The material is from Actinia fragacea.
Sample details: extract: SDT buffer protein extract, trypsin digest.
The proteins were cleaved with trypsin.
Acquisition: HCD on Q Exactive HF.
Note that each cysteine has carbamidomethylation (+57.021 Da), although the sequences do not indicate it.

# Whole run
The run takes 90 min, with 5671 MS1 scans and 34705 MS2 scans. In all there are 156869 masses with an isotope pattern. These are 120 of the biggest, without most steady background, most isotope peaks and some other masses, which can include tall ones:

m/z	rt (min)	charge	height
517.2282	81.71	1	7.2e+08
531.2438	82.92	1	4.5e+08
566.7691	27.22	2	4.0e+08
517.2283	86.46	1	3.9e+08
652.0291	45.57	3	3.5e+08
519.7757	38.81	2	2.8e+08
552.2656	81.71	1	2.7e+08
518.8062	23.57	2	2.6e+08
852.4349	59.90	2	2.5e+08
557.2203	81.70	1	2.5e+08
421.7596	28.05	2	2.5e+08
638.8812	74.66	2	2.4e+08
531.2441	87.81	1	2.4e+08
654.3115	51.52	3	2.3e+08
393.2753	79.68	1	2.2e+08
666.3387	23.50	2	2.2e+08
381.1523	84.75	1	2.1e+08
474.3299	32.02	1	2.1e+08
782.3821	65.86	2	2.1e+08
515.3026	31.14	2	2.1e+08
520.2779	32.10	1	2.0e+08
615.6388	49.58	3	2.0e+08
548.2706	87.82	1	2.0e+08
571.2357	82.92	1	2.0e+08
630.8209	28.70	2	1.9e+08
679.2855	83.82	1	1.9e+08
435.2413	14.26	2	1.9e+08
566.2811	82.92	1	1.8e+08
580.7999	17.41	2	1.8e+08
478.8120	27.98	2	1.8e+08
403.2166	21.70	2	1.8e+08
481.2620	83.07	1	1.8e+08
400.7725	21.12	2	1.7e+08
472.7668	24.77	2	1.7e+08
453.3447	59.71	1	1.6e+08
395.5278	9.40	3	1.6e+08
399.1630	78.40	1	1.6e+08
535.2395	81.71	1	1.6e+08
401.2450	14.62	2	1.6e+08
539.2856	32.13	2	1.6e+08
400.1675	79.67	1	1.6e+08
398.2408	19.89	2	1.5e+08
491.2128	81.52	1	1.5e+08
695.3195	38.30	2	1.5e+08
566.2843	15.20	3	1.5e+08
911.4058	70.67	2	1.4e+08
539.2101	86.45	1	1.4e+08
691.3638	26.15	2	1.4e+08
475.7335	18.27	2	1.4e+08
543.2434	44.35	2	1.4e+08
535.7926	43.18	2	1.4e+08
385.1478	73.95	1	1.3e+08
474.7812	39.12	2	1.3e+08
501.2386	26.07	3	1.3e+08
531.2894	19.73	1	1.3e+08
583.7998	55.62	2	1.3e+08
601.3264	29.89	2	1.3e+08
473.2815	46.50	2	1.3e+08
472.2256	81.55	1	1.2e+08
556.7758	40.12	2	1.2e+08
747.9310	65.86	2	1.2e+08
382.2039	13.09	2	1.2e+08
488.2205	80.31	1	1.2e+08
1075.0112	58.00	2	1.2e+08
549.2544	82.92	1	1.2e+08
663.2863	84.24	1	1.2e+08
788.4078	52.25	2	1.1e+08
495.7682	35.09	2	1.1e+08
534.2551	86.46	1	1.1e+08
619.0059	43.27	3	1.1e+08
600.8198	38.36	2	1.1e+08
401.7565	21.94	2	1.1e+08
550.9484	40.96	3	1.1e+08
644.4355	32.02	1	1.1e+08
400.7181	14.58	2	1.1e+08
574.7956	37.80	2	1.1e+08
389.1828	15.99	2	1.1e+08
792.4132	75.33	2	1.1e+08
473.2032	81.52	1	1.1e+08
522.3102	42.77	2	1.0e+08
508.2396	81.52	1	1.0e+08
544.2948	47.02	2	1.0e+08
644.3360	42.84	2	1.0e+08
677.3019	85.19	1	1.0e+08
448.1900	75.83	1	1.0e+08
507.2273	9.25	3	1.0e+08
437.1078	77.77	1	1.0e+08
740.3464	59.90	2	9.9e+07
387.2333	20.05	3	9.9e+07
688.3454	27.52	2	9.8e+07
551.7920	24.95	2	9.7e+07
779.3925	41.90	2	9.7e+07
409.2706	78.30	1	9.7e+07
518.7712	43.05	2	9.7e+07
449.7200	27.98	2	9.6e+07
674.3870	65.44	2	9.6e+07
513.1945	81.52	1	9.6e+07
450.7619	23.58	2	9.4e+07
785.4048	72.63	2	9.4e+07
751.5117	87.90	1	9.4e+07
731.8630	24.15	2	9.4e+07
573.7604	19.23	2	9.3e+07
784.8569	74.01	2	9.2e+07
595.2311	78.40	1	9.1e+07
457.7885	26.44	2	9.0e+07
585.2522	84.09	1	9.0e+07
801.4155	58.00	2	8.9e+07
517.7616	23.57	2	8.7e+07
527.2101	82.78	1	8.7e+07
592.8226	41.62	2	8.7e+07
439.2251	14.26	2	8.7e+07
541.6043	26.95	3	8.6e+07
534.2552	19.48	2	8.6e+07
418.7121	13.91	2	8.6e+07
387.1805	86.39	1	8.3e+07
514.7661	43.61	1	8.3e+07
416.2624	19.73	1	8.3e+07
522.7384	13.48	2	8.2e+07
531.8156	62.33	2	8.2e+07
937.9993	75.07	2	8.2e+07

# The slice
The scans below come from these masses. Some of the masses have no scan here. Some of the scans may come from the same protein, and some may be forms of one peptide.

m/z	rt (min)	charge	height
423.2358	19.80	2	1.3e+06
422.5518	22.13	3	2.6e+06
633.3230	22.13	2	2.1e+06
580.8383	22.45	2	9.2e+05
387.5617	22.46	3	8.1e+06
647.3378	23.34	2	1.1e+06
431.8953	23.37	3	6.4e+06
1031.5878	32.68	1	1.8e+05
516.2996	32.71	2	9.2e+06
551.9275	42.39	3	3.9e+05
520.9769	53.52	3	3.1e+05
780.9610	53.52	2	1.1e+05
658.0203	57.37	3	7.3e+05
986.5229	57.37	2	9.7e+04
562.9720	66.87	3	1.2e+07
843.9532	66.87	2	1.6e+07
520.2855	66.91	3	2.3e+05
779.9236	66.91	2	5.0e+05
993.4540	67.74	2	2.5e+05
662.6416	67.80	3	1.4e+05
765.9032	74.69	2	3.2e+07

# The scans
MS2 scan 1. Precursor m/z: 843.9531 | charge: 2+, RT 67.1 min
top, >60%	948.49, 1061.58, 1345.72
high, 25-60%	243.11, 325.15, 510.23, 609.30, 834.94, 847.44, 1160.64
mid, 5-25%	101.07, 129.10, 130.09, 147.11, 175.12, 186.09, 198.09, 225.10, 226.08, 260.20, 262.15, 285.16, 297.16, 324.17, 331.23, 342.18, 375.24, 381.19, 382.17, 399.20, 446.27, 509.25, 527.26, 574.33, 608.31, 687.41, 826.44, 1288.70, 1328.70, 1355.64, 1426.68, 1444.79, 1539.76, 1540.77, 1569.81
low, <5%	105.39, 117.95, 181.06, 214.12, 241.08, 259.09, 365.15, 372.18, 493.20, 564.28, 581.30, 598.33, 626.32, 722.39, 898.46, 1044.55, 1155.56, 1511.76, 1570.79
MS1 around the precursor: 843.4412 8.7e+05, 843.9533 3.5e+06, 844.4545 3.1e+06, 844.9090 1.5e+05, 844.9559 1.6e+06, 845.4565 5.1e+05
Peptide: QNVGQVITCLQALSR
Conf.: 99%
Protein: Myophilin-like isoform X1 (LOC116302598, A0A6P8IMJ4, Actinia tenebrosa)
Labelled peaks:
175.12 y1
262.15 y2
375.24 y3
446.27 y4
574.33 y5
687.41 y6
847.44 y7
948.49 y8
1061.58 y9
1160.64 y10
1288.70 y11
1345.72 y12
1444.79 y13
243.11 b2
342.18 b3
399.20 b4
527.26 b5
626.32 b6
1044.55 y9-NH3
1328.70 y12-NH3
225.10 b2-H2O
226.08 b2-NH3
324.17 b3-H2O
325.15 b3-NH3
381.19 b4-H2O
382.17 b4-NH3
509.25 b5-H2O
510.23 b5-NH3
608.31 b6-H2O
609.30 b6-NH3
722.39 b7-NH3
101.07 a1
598.33 a6
834.94 precursor-H2O^2+
186.09 internal-GQ
214.12 internal-NV
285.16 internal-VGQ

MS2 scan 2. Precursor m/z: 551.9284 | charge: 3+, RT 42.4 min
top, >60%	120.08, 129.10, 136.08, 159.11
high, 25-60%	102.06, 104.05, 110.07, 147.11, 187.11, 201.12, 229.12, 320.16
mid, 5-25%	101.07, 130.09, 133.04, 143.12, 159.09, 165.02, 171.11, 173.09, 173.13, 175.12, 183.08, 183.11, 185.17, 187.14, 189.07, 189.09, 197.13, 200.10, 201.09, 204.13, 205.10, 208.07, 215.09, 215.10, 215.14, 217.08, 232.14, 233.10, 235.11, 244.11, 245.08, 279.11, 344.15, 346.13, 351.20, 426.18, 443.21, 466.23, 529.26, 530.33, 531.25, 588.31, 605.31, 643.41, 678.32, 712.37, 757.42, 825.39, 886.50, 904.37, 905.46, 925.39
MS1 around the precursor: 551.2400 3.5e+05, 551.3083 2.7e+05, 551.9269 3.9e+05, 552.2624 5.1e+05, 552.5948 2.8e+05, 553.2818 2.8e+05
Peptide: KN[Deamidated]GVECFETPTGWK
Conf.: 45%
Other candidates: another sequence or form (confidence 55%)
Protein: phosphoglucomutase (alpha-D-glucose-1,6-bisphosphate-dependent) (LOC116307973, A0A6P8J8R7, Actinia tenebrosa), if the peptide is right
Labelled peaks:
147.11 y1
588.31 y5
529.26 b5
129.10 y1-H2O
130.09 y1-NH3
102.06 imm E
120.08 imm F
133.04 imm C(cam)
159.09 imm W

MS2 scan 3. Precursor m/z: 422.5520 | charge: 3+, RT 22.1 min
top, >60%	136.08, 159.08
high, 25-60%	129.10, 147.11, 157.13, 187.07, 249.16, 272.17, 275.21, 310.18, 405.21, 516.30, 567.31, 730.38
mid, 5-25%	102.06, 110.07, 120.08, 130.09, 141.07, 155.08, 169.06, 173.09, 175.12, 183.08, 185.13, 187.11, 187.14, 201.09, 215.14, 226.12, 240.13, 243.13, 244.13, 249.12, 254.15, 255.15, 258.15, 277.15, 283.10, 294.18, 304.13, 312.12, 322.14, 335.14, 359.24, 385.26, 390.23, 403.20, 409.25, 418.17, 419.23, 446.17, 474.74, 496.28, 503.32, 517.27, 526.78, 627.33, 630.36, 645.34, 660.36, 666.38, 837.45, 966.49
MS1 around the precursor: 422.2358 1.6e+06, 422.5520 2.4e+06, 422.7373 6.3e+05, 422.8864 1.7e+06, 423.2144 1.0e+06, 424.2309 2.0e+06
Peptide: DAIEGNYIDKK
Conf.: 99%
Protein: Small ribosomal subunit protein uS17 (LOC116298382, A0A6P8ICF9, Actinia tenebrosa)
Labelled peaks:
147.11 y1
275.21 y2
390.23 y3
503.32 y4
666.38 y5
837.45 y7
419.23 y7^2+
966.49 y8
187.07 b2
129.10 y1-H2O
130.09 y1-NH3
187.11 y3-NH3^2+
474.74 y8-H2O^2+
169.06 b2-H2O
159.08 a2
335.14 internal-GNY
102.06 imm E
136.08 imm Y

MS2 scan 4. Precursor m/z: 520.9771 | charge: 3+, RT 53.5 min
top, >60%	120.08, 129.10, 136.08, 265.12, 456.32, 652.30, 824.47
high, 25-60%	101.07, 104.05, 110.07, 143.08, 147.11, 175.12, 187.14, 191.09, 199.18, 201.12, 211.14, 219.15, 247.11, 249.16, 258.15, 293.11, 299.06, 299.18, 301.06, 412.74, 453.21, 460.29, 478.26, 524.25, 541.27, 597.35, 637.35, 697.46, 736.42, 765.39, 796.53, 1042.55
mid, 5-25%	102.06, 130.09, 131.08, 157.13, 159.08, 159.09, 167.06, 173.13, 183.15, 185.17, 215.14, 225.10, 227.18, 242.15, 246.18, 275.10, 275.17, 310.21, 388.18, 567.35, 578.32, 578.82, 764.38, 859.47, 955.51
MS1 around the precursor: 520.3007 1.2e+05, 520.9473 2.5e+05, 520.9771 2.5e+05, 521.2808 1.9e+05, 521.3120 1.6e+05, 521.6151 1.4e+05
Peptide: HSLDAQIVLQPLVK
Conf.: 99%
Protein: phosphoglucomutase (alpha-D-glucose-1,6-bisphosphate-dependent) (LOC116307973, A0A6P8J8R7, Actinia tenebrosa)
Labelled peaks:
147.11 y1
246.18 y2
456.32 y4
697.46 y6
796.53 y7
225.10 b2
453.21 b4
524.25 b5
652.30 b6
765.39 b7
129.10 y1-H2O
130.09 y1-NH3
567.35 y5-NH3
310.21 internal-PLV
101.07 imm Q
110.07 imm H

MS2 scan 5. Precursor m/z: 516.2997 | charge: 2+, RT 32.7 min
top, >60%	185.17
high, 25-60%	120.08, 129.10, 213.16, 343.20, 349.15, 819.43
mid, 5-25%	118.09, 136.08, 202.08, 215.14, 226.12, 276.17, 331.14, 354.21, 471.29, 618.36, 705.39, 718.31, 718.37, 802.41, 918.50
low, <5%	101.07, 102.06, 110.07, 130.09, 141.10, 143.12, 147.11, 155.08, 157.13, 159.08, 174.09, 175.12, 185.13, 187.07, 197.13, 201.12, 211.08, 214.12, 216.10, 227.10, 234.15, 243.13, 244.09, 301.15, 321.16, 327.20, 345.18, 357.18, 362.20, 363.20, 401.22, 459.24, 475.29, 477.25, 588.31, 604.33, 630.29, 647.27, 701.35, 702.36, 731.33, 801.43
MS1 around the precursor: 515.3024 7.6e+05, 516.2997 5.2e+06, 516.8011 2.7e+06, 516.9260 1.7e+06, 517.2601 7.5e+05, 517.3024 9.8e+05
Peptide: IVNSFKPGAV
Conf.: 99%
Protein: Myophilin-like isoform X1 (LOC116302598, A0A6P8IMJ4, Actinia tenebrosa)
Labelled peaks:
118.09 y1
343.20 y4
471.29 y5
618.36 y6
705.39 y7
819.43 y8
918.50 y9
213.16 b2
327.20 b3
801.43 y8-H2O
802.41 y8-NH3
401.22 y8-H2O^2+
185.17 a2
155.08 internal-PG
174.09 internal-NS-CO
202.08 internal-NS
214.12 internal-VN
226.12 internal-PGA
276.17 internal-FK
301.15 internal-VNS
331.14 internal-NSF-H2O
349.15 internal-NSF
354.21 internal-KPGA
363.20 internal-SFK
477.25 internal-NSFK
120.08 imm F

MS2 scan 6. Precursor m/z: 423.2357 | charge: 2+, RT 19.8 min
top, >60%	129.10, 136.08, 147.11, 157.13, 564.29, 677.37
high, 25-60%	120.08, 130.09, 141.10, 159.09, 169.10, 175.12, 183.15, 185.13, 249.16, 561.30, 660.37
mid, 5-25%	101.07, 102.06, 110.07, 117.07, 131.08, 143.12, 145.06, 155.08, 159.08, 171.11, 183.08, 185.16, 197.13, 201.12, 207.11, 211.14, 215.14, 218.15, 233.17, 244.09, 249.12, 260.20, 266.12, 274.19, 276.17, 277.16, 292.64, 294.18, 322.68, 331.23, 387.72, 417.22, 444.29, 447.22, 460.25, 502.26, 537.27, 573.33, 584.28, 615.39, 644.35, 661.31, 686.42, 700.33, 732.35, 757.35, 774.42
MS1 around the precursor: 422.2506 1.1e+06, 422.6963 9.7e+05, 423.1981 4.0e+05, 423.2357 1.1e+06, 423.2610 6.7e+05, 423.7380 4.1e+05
Peptide: APIFQNR
Conf.: 95%
Protein: Small ribosomal subunit protein uS17 (LOC116298382, A0A6P8ICF9, Actinia tenebrosa)
Labelled peaks:
175.12 y1
417.22 y3
564.29 y4
677.37 y5
774.42 y6
387.72 y6^2+
169.10 b2
141.10 a2
101.07 imm Q
120.08 imm F

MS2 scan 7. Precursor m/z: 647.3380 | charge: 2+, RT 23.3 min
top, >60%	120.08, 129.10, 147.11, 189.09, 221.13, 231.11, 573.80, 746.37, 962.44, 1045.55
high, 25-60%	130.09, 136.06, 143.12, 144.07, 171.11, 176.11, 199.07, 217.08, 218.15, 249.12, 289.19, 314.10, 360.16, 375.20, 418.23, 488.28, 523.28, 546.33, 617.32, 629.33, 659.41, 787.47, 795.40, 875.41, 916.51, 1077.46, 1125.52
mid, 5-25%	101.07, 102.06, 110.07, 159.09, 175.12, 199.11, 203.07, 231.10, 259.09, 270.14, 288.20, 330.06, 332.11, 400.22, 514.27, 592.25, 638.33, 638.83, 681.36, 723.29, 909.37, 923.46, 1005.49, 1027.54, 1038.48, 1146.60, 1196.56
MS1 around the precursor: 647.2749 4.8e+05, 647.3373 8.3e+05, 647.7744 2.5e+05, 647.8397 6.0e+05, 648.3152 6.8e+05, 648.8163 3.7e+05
Peptide: FTEEQLKEAAK
Conf.: 99%
Protein: Myophilin-like isoform X1 (LOC116302598, A0A6P8IMJ4, Actinia tenebrosa)
Labelled peaks:
147.11 y1
218.15 y2
289.19 y3
418.23 y4
546.33 y5
659.41 y6
787.47 y7
916.51 y8
1045.55 y9
523.28 y9^2+
1146.60 y10
573.80 y10^2+
249.12 b2
1005.49 b8
129.10 y1-H2O
130.09 y1-NH3
400.22 y4-H2O
1027.54 y9-H2O
514.27 y9-H2O^2+
231.11 b2-H2O
360.16 b3-H2O
221.13 a2
638.33 precursor-H2O^2+
231.10 internal-TE
259.09 internal-EE
101.07 imm Q
102.06 imm E
120.08 imm F
638.83 precursor-H2O^2+ 13C

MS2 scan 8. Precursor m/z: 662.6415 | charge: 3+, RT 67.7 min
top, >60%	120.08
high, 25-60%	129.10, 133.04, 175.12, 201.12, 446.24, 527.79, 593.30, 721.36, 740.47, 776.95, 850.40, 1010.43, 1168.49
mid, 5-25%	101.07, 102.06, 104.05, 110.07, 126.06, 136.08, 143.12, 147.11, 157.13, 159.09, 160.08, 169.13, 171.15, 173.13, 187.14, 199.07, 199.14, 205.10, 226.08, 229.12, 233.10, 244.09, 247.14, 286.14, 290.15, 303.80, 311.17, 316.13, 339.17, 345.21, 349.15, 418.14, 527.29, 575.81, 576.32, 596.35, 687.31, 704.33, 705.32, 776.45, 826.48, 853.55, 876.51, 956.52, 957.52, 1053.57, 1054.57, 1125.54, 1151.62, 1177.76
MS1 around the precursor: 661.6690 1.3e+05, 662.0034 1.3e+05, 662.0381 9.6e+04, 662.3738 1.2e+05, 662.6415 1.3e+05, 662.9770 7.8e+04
Peptide: ENISNFLSACEQFGVDR
Conf.: 99%
Protein: Myophilin-like isoform X1 (LOC116302598, A0A6P8IMJ4, Actinia tenebrosa)
Labelled peaks:
175.12 y1
290.15 y2
446.24 y4
593.30 y5
721.36 y6
850.40 y7
1010.43 y8
1168.49 y10
244.09 b2
705.32 b6
704.33 y6-NH3
226.08 b2-H2O
339.17 b3-H2O
687.31 b6-H2O
102.06 a1
349.15 internal-SNF
418.14 internal-CEQ
101.07 imm Q
120.08 imm F
133.04 imm C(cam)

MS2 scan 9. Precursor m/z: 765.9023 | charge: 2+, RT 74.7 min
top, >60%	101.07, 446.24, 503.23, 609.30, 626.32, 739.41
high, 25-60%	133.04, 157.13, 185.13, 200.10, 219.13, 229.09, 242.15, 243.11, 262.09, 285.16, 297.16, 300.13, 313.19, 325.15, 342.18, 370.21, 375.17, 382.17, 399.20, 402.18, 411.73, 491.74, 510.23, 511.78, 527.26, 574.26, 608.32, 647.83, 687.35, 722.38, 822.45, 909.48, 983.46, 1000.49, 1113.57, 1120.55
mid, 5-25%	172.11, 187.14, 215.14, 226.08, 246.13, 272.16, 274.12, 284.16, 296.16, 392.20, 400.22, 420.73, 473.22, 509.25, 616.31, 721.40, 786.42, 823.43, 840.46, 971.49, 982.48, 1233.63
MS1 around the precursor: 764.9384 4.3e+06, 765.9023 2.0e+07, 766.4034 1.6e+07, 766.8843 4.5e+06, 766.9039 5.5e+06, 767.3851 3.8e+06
Relative to scan 1, the neutral mass is about 156.10 Da lighter. Recurring here: scan 1's b2, b3, b4, b5 and b6. Moved by the same mass: scan 1's y3 to 219.13 (y2 here).
Peptide: QNVGQVITCLQALS
Conf.: 99%
Protein: Myophilin-like isoform X1 (LOC116302598, A0A6P8IMJ4, Actinia tenebrosa)
Labelled peaks:
219.13 y2
243.11 b2
342.18 b3
399.20 b4
527.26 b5
626.32 b6
739.41 b7
840.46 b8
1000.49 b9
1113.57 b10
272.16 y3-H2O
400.22 y4-H2O
226.08 b2-NH3
325.15 b3-NH3
382.17 b4-NH3
509.25 b5-H2O
510.23 b5-NH3
608.32 b6-H2O
609.30 b6-NH3
721.40 b7-H2O
722.38 b7-NH3
822.45 b8-H2O
823.43 b8-NH3
982.48 b9-H2O
983.46 b9-NH3
101.07 a1
157.13 internal-AL-CO
172.11 internal-QA-CO
185.13 internal-AL
187.14 internal-IT-CO
200.10 internal-QA
215.14 internal-IT
242.15 internal-LQ
246.13 internal-CL-CO
262.09 internal-TC
274.12 internal-CL
285.16 internal-VGQ
313.19 internal-LQA
375.17 internal-ITC
402.18 internal-CLQ
473.22 internal-CLQA
503.23 internal-TCLQ
133.04 imm C(cam)

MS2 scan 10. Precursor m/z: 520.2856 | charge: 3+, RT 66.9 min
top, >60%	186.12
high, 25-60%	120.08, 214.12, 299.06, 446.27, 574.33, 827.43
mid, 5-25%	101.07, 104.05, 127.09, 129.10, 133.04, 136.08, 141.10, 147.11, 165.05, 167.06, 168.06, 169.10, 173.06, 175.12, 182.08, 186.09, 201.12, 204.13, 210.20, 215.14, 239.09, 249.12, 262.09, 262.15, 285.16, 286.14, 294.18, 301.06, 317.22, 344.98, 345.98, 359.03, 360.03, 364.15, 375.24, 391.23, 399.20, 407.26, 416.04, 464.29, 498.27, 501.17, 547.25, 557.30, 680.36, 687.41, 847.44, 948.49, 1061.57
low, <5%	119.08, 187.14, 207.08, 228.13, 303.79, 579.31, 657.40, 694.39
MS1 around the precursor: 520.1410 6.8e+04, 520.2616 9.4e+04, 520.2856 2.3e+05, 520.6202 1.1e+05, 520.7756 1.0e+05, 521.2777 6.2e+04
Relative to scan 1, this peptide measures about 128.06 Da lighter. The two peak together, so the shorter may have broken off the longer in the ion source. The peaks in common include scan 1's y2, y3, y4, y5, y6, y7, y8 and y9. Moved by the same mass: scan 1's b3 to 214.12 (b2 here), b5 to 399.20 (b4 here), b6 to 498.27 (b5 here).
Peptide: NVGQVITCLQALSR
Conf.: 99%
Protein: Myophilin-like isoform X1 (LOC116302598, A0A6P8IMJ4, Actinia tenebrosa)
Labelled peaks:
175.12 y1
262.15 y2
375.24 y3
446.27 y4
574.33 y5
687.41 y6
847.44 y7
948.49 y8
1061.57 y9
214.12 b2
399.20 b4
498.27 b5
557.30 y5-NH3
694.39 b7-H2O
186.12 a2
285.16 internal-VGQ
101.07 imm Q
133.04 imm C(cam)

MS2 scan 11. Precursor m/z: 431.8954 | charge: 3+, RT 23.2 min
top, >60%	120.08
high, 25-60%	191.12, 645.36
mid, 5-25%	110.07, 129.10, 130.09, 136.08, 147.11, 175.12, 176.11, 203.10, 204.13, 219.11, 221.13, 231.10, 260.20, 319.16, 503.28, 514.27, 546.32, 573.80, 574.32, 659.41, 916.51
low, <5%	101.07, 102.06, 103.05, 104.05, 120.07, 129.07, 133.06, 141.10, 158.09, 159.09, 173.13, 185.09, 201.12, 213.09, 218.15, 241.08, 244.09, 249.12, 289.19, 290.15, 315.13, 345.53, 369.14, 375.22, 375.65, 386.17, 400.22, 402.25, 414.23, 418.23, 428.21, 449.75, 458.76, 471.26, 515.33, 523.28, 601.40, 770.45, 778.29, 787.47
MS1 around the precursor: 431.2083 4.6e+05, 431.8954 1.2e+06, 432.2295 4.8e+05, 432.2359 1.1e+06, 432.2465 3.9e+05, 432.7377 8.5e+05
The same neutral mass as scan 7, at another charge and at about the same time. Shared peaks include scan 7's y3, y4, y5, y6, y7, y8, y9^2+ and y10^2+.
Peptide: FTEEQLKEAAK
Conf.: 99%
Protein: Myophilin-like isoform X1 (LOC116302598, A0A6P8IMJ4, Actinia tenebrosa)
Labelled peaks:
147.11 y1
218.15 y2
289.19 y3
418.23 y4
546.32 y5
659.41 y6
787.47 y7
916.51 y8
458.76 y8^2+
523.28 y9^2+
573.80 y10^2+
249.12 b2
129.10 y1-H2O
130.09 y1-NH3
201.12 y2-NH3
400.22 y4-H2O
770.45 y7-NH3
449.75 y8-H2O^2+
514.27 y9-H2O^2+
221.13 a2
203.10 internal-TE-CO
213.09 internal-TE-H2O
231.10 internal-TE
101.07 imm Q
102.06 imm E
120.08 imm F

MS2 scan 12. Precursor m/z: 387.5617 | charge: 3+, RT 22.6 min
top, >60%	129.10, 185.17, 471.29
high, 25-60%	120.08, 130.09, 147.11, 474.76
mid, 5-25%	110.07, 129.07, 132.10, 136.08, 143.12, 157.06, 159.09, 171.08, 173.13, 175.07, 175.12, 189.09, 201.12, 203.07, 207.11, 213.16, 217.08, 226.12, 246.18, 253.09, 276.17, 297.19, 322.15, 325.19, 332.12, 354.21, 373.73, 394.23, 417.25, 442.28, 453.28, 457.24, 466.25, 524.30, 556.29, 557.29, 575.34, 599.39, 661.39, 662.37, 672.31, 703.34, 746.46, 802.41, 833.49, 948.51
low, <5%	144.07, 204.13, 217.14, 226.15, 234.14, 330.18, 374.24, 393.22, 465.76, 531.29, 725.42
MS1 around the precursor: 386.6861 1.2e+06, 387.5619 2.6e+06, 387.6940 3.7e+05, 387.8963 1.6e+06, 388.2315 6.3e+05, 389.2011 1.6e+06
Peptide: IVN[Deamidated]SFKPGAVK
Conf.: 99%
Protein: Myophilin-like isoform X1 (LOC116302598, A0A6P8IMJ4, Actinia tenebrosa)
Labelled peaks:
147.11 y1
246.18 y2
374.24 y4
471.29 y5
599.39 y6
746.46 y7
373.73 y7^2+
833.49 y8
417.25 y8^2+
948.51 y9
474.76 y9^2+
524.30 y10^2+
213.16 b2
129.10 y1-H2O
130.09 y1-NH3
465.76 y9-H2O^2+
466.25 y9-NH3^2+
185.17 a2
129.07 internal-GA
175.07 internal-N[Deamidated]S-CO
203.07 internal-N[Deamidated]S
226.12 internal-PGA
226.15 internal-KP
276.17 internal-FK
325.19 internal-PGAV
354.21 internal-KPGA
120.08 imm F

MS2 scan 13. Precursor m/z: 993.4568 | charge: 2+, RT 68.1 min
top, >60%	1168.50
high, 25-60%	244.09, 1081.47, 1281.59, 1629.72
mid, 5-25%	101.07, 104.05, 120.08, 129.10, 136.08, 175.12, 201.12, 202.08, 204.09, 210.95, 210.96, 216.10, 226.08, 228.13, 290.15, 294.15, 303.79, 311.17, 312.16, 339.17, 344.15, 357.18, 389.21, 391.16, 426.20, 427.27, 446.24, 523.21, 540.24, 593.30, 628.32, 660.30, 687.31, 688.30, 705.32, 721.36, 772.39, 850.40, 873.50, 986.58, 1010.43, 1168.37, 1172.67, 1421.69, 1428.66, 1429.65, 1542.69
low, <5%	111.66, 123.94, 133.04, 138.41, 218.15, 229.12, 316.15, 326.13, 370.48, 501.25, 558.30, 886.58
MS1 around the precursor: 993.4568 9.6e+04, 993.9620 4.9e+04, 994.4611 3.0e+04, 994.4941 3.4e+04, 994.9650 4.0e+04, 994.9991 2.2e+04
The same neutral mass as scan 8, at another charge and at about the same time. The peaks in common include scan 8's y1, y2, y4, y5, y6, y7, y8 and y10.
Peptide: ENISNFLSACEQFGVDR
Conf.: 99%
Protein: Myophilin-like isoform X1 (LOC116302598, A0A6P8IMJ4, Actinia tenebrosa)
Labelled peaks:
175.12 y1
290.15 y2
389.21 y3
446.24 y4
593.30 y5
721.36 y6
850.40 y7
1010.43 y8
1081.47 y9
1168.50 y10
1281.59 y11
1428.66 y12
1542.69 y13
1629.72 y14
244.09 b2
357.18 b3
705.32 b6
226.08 b2-H2O
339.17 b3-H2O
426.20 b4-H2O
540.24 b5-H2O
687.31 b6-H2O
216.10 a2
201.12 internal-IS
202.08 internal-SN
228.13 internal-NI
101.07 imm Q
120.08 imm F
133.04 imm C(cam)

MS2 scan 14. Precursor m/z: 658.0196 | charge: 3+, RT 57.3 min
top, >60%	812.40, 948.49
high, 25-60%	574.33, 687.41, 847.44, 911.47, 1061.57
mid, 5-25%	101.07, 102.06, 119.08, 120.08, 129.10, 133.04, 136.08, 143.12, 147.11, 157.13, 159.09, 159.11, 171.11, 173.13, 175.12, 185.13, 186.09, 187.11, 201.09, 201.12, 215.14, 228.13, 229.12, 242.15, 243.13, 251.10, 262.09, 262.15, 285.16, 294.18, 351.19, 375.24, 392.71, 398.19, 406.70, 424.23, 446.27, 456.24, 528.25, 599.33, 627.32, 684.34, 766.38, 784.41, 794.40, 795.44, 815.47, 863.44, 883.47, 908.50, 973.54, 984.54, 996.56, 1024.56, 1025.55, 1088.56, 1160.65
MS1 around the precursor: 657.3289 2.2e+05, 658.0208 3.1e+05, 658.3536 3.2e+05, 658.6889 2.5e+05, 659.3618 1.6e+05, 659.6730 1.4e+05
Against scan 1, this peptide measures about 285.15 Da heavier. The peaks in common include scan 1's y3, y4, y5, y6, y7, y8, y9 and y10. Moved by the same mass: that scan's b2 to 528.25 (b4 here), b3 to 627.32 (b5 here), b4 to 684.34 (b6 here), b5 to 812.40 (b7 here), b6 to 911.47 (b8 here).
Peptide: ERQNVGQVITCLQALSR
Conf.: 99%
Protein: Myophilin-like isoform X1 (LOC116302598, A0A6P8IMJ4, Actinia tenebrosa)
Labelled peaks:
175.12 y1
262.15 y2
375.24 y3
446.27 y4
574.33 y5
687.41 y6
847.44 y7
424.23 y7^2+
948.49 y8
1061.57 y9
1160.65 y10
528.25 b4
627.32 b5
684.34 b6
812.40 b7
406.70 b7^2+
911.47 b8
456.24 b8^2+
1024.56 b9
398.19 b7-NH3^2+
102.06 a1
599.33 a5
784.41 a7
883.47 a8
996.56 a9
157.13 internal-AL-CO
173.13 internal-LS-CO
185.13 internal-AL
186.09 internal-GQ
201.12 internal-LS
215.14 internal-IT
228.13 internal-QV
242.15 internal-LQ
262.09 internal-TC
285.16 internal-VGQ
101.07 imm Q
133.04 imm C(cam)

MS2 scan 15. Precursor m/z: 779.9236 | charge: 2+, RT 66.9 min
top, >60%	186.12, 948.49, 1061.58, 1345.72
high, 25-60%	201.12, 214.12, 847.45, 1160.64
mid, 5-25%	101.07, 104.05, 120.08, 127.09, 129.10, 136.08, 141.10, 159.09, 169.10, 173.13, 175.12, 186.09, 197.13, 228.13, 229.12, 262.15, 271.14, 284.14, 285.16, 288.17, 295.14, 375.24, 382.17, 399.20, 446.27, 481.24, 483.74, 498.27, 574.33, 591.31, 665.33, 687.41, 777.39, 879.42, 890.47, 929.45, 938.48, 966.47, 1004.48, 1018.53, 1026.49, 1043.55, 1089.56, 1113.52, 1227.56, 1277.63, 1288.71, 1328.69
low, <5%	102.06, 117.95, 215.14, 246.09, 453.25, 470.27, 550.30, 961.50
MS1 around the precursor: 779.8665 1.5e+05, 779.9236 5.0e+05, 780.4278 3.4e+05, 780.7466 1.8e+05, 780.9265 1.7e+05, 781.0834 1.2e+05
Same neutral mass as scan 10, in a different charge state and at about the same time. The peaks in common include scan 10's y2, y3, y4, y5, y6, y7, y8 and y9.
Peptide: NVGQVITCLQALSR
Conf.: 99%
Protein: Myophilin-like isoform X1 (LOC116302598, A0A6P8IMJ4, Actinia tenebrosa)
Labelled peaks:
175.12 y1
262.15 y2
375.24 y3
446.27 y4
574.33 y5
687.41 y6
847.45 y7
948.49 y8
1061.58 y9
1160.64 y10
1288.71 y11
1345.72 y12
214.12 b2
271.14 b3
399.20 b4
498.27 b5
1328.69 y12-NH3
382.17 b4-NH3
481.24 b5-NH3
186.12 a2
470.27 a5
173.13 internal-LS-CO
186.09 internal-GQ
197.13 internal-IT-H2O
201.12 internal-LS
215.14 internal-IT
228.13 internal-QV
285.16 internal-VGQ
101.07 imm Q

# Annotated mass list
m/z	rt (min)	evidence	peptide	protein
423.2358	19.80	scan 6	APIFQNR	Small ribosomal subunit protein uS17 (A0A6P8ICF9)
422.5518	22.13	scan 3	DAIEGNYIDKK	Small ribosomal subunit protein uS17 (A0A6P8ICF9)
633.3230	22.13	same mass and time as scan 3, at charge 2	DAIEGNYIDKK	Small ribosomal subunit protein uS17 (A0A6P8ICF9)
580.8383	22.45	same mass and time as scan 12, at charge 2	IVN[Deamidated]SFKPGAVK	Myophilin-like isoform X1 (A0A6P8IMJ4)
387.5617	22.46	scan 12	IVN[Deamidated]SFKPGAVK	Myophilin-like isoform X1 (A0A6P8IMJ4)
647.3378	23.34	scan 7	FTEEQLKEAAK	Myophilin-like isoform X1 (A0A6P8IMJ4)
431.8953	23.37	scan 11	FTEEQLKEAAK	Myophilin-like isoform X1 (A0A6P8IMJ4)
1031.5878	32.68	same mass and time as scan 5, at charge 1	IVNSFKPGAV	Myophilin-like isoform X1 (A0A6P8IMJ4)
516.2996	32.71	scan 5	IVNSFKPGAV	Myophilin-like isoform X1 (A0A6P8IMJ4)
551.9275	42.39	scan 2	KN[Deamidated]GVECFETPTGWK (only a guess)	phosphoglucomutase (alpha-D-glucose-1,6-bisphosphate-dependent) (A0A6P8J8R7), if the peptide is right
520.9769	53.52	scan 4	HSLDAQIVLQPLVK	phosphoglucomutase (alpha-D-glucose-1,6-bisphosphate-dependent) (A0A6P8J8R7)
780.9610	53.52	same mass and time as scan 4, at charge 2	HSLDAQIVLQPLVK	phosphoglucomutase (alpha-D-glucose-1,6-bisphosphate-dependent) (A0A6P8J8R7)
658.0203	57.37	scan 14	ERQNVGQVITCLQALSR	Myophilin-like isoform X1 (A0A6P8IMJ4)
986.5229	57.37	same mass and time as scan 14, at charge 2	ERQNVGQVITCLQALSR	Myophilin-like isoform X1 (A0A6P8IMJ4)
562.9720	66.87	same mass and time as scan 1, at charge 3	QNVGQVITCLQALSR	Myophilin-like isoform X1 (A0A6P8IMJ4)
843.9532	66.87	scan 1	QNVGQVITCLQALSR	Myophilin-like isoform X1 (A0A6P8IMJ4)
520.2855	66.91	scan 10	NVGQVITCLQALSR	Myophilin-like isoform X1 (A0A6P8IMJ4)
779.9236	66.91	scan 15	NVGQVITCLQALSR	Myophilin-like isoform X1 (A0A6P8IMJ4)
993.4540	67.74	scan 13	ENISNFLSACEQFGVDR	Myophilin-like isoform X1 (A0A6P8IMJ4)
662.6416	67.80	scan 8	ENISNFLSACEQFGVDR	Myophilin-like isoform X1 (A0A6P8IMJ4)
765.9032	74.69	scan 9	QNVGQVITCLQALS	Myophilin-like isoform X1 (A0A6P8IMJ4)

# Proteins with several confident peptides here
- Scans 1, 5, 7, 8, 9, 10, 11, 12, 13, 14 and 15: 8 peptides of Myophilin-like isoform X1 (LOC116302598, A0A6P8IMJ4, Actinia tenebrosa). These scans cover residues 68-78, 91-107, 118-134 and 158-168 of its 171 residues.
- Scans 3 and 6: 2 peptides of Small ribosomal subunit protein uS17 (LOC116298382, A0A6P8ICF9, Actinia tenebrosa). These scans cover residues 13-19 and 48-58 of its 160 residues.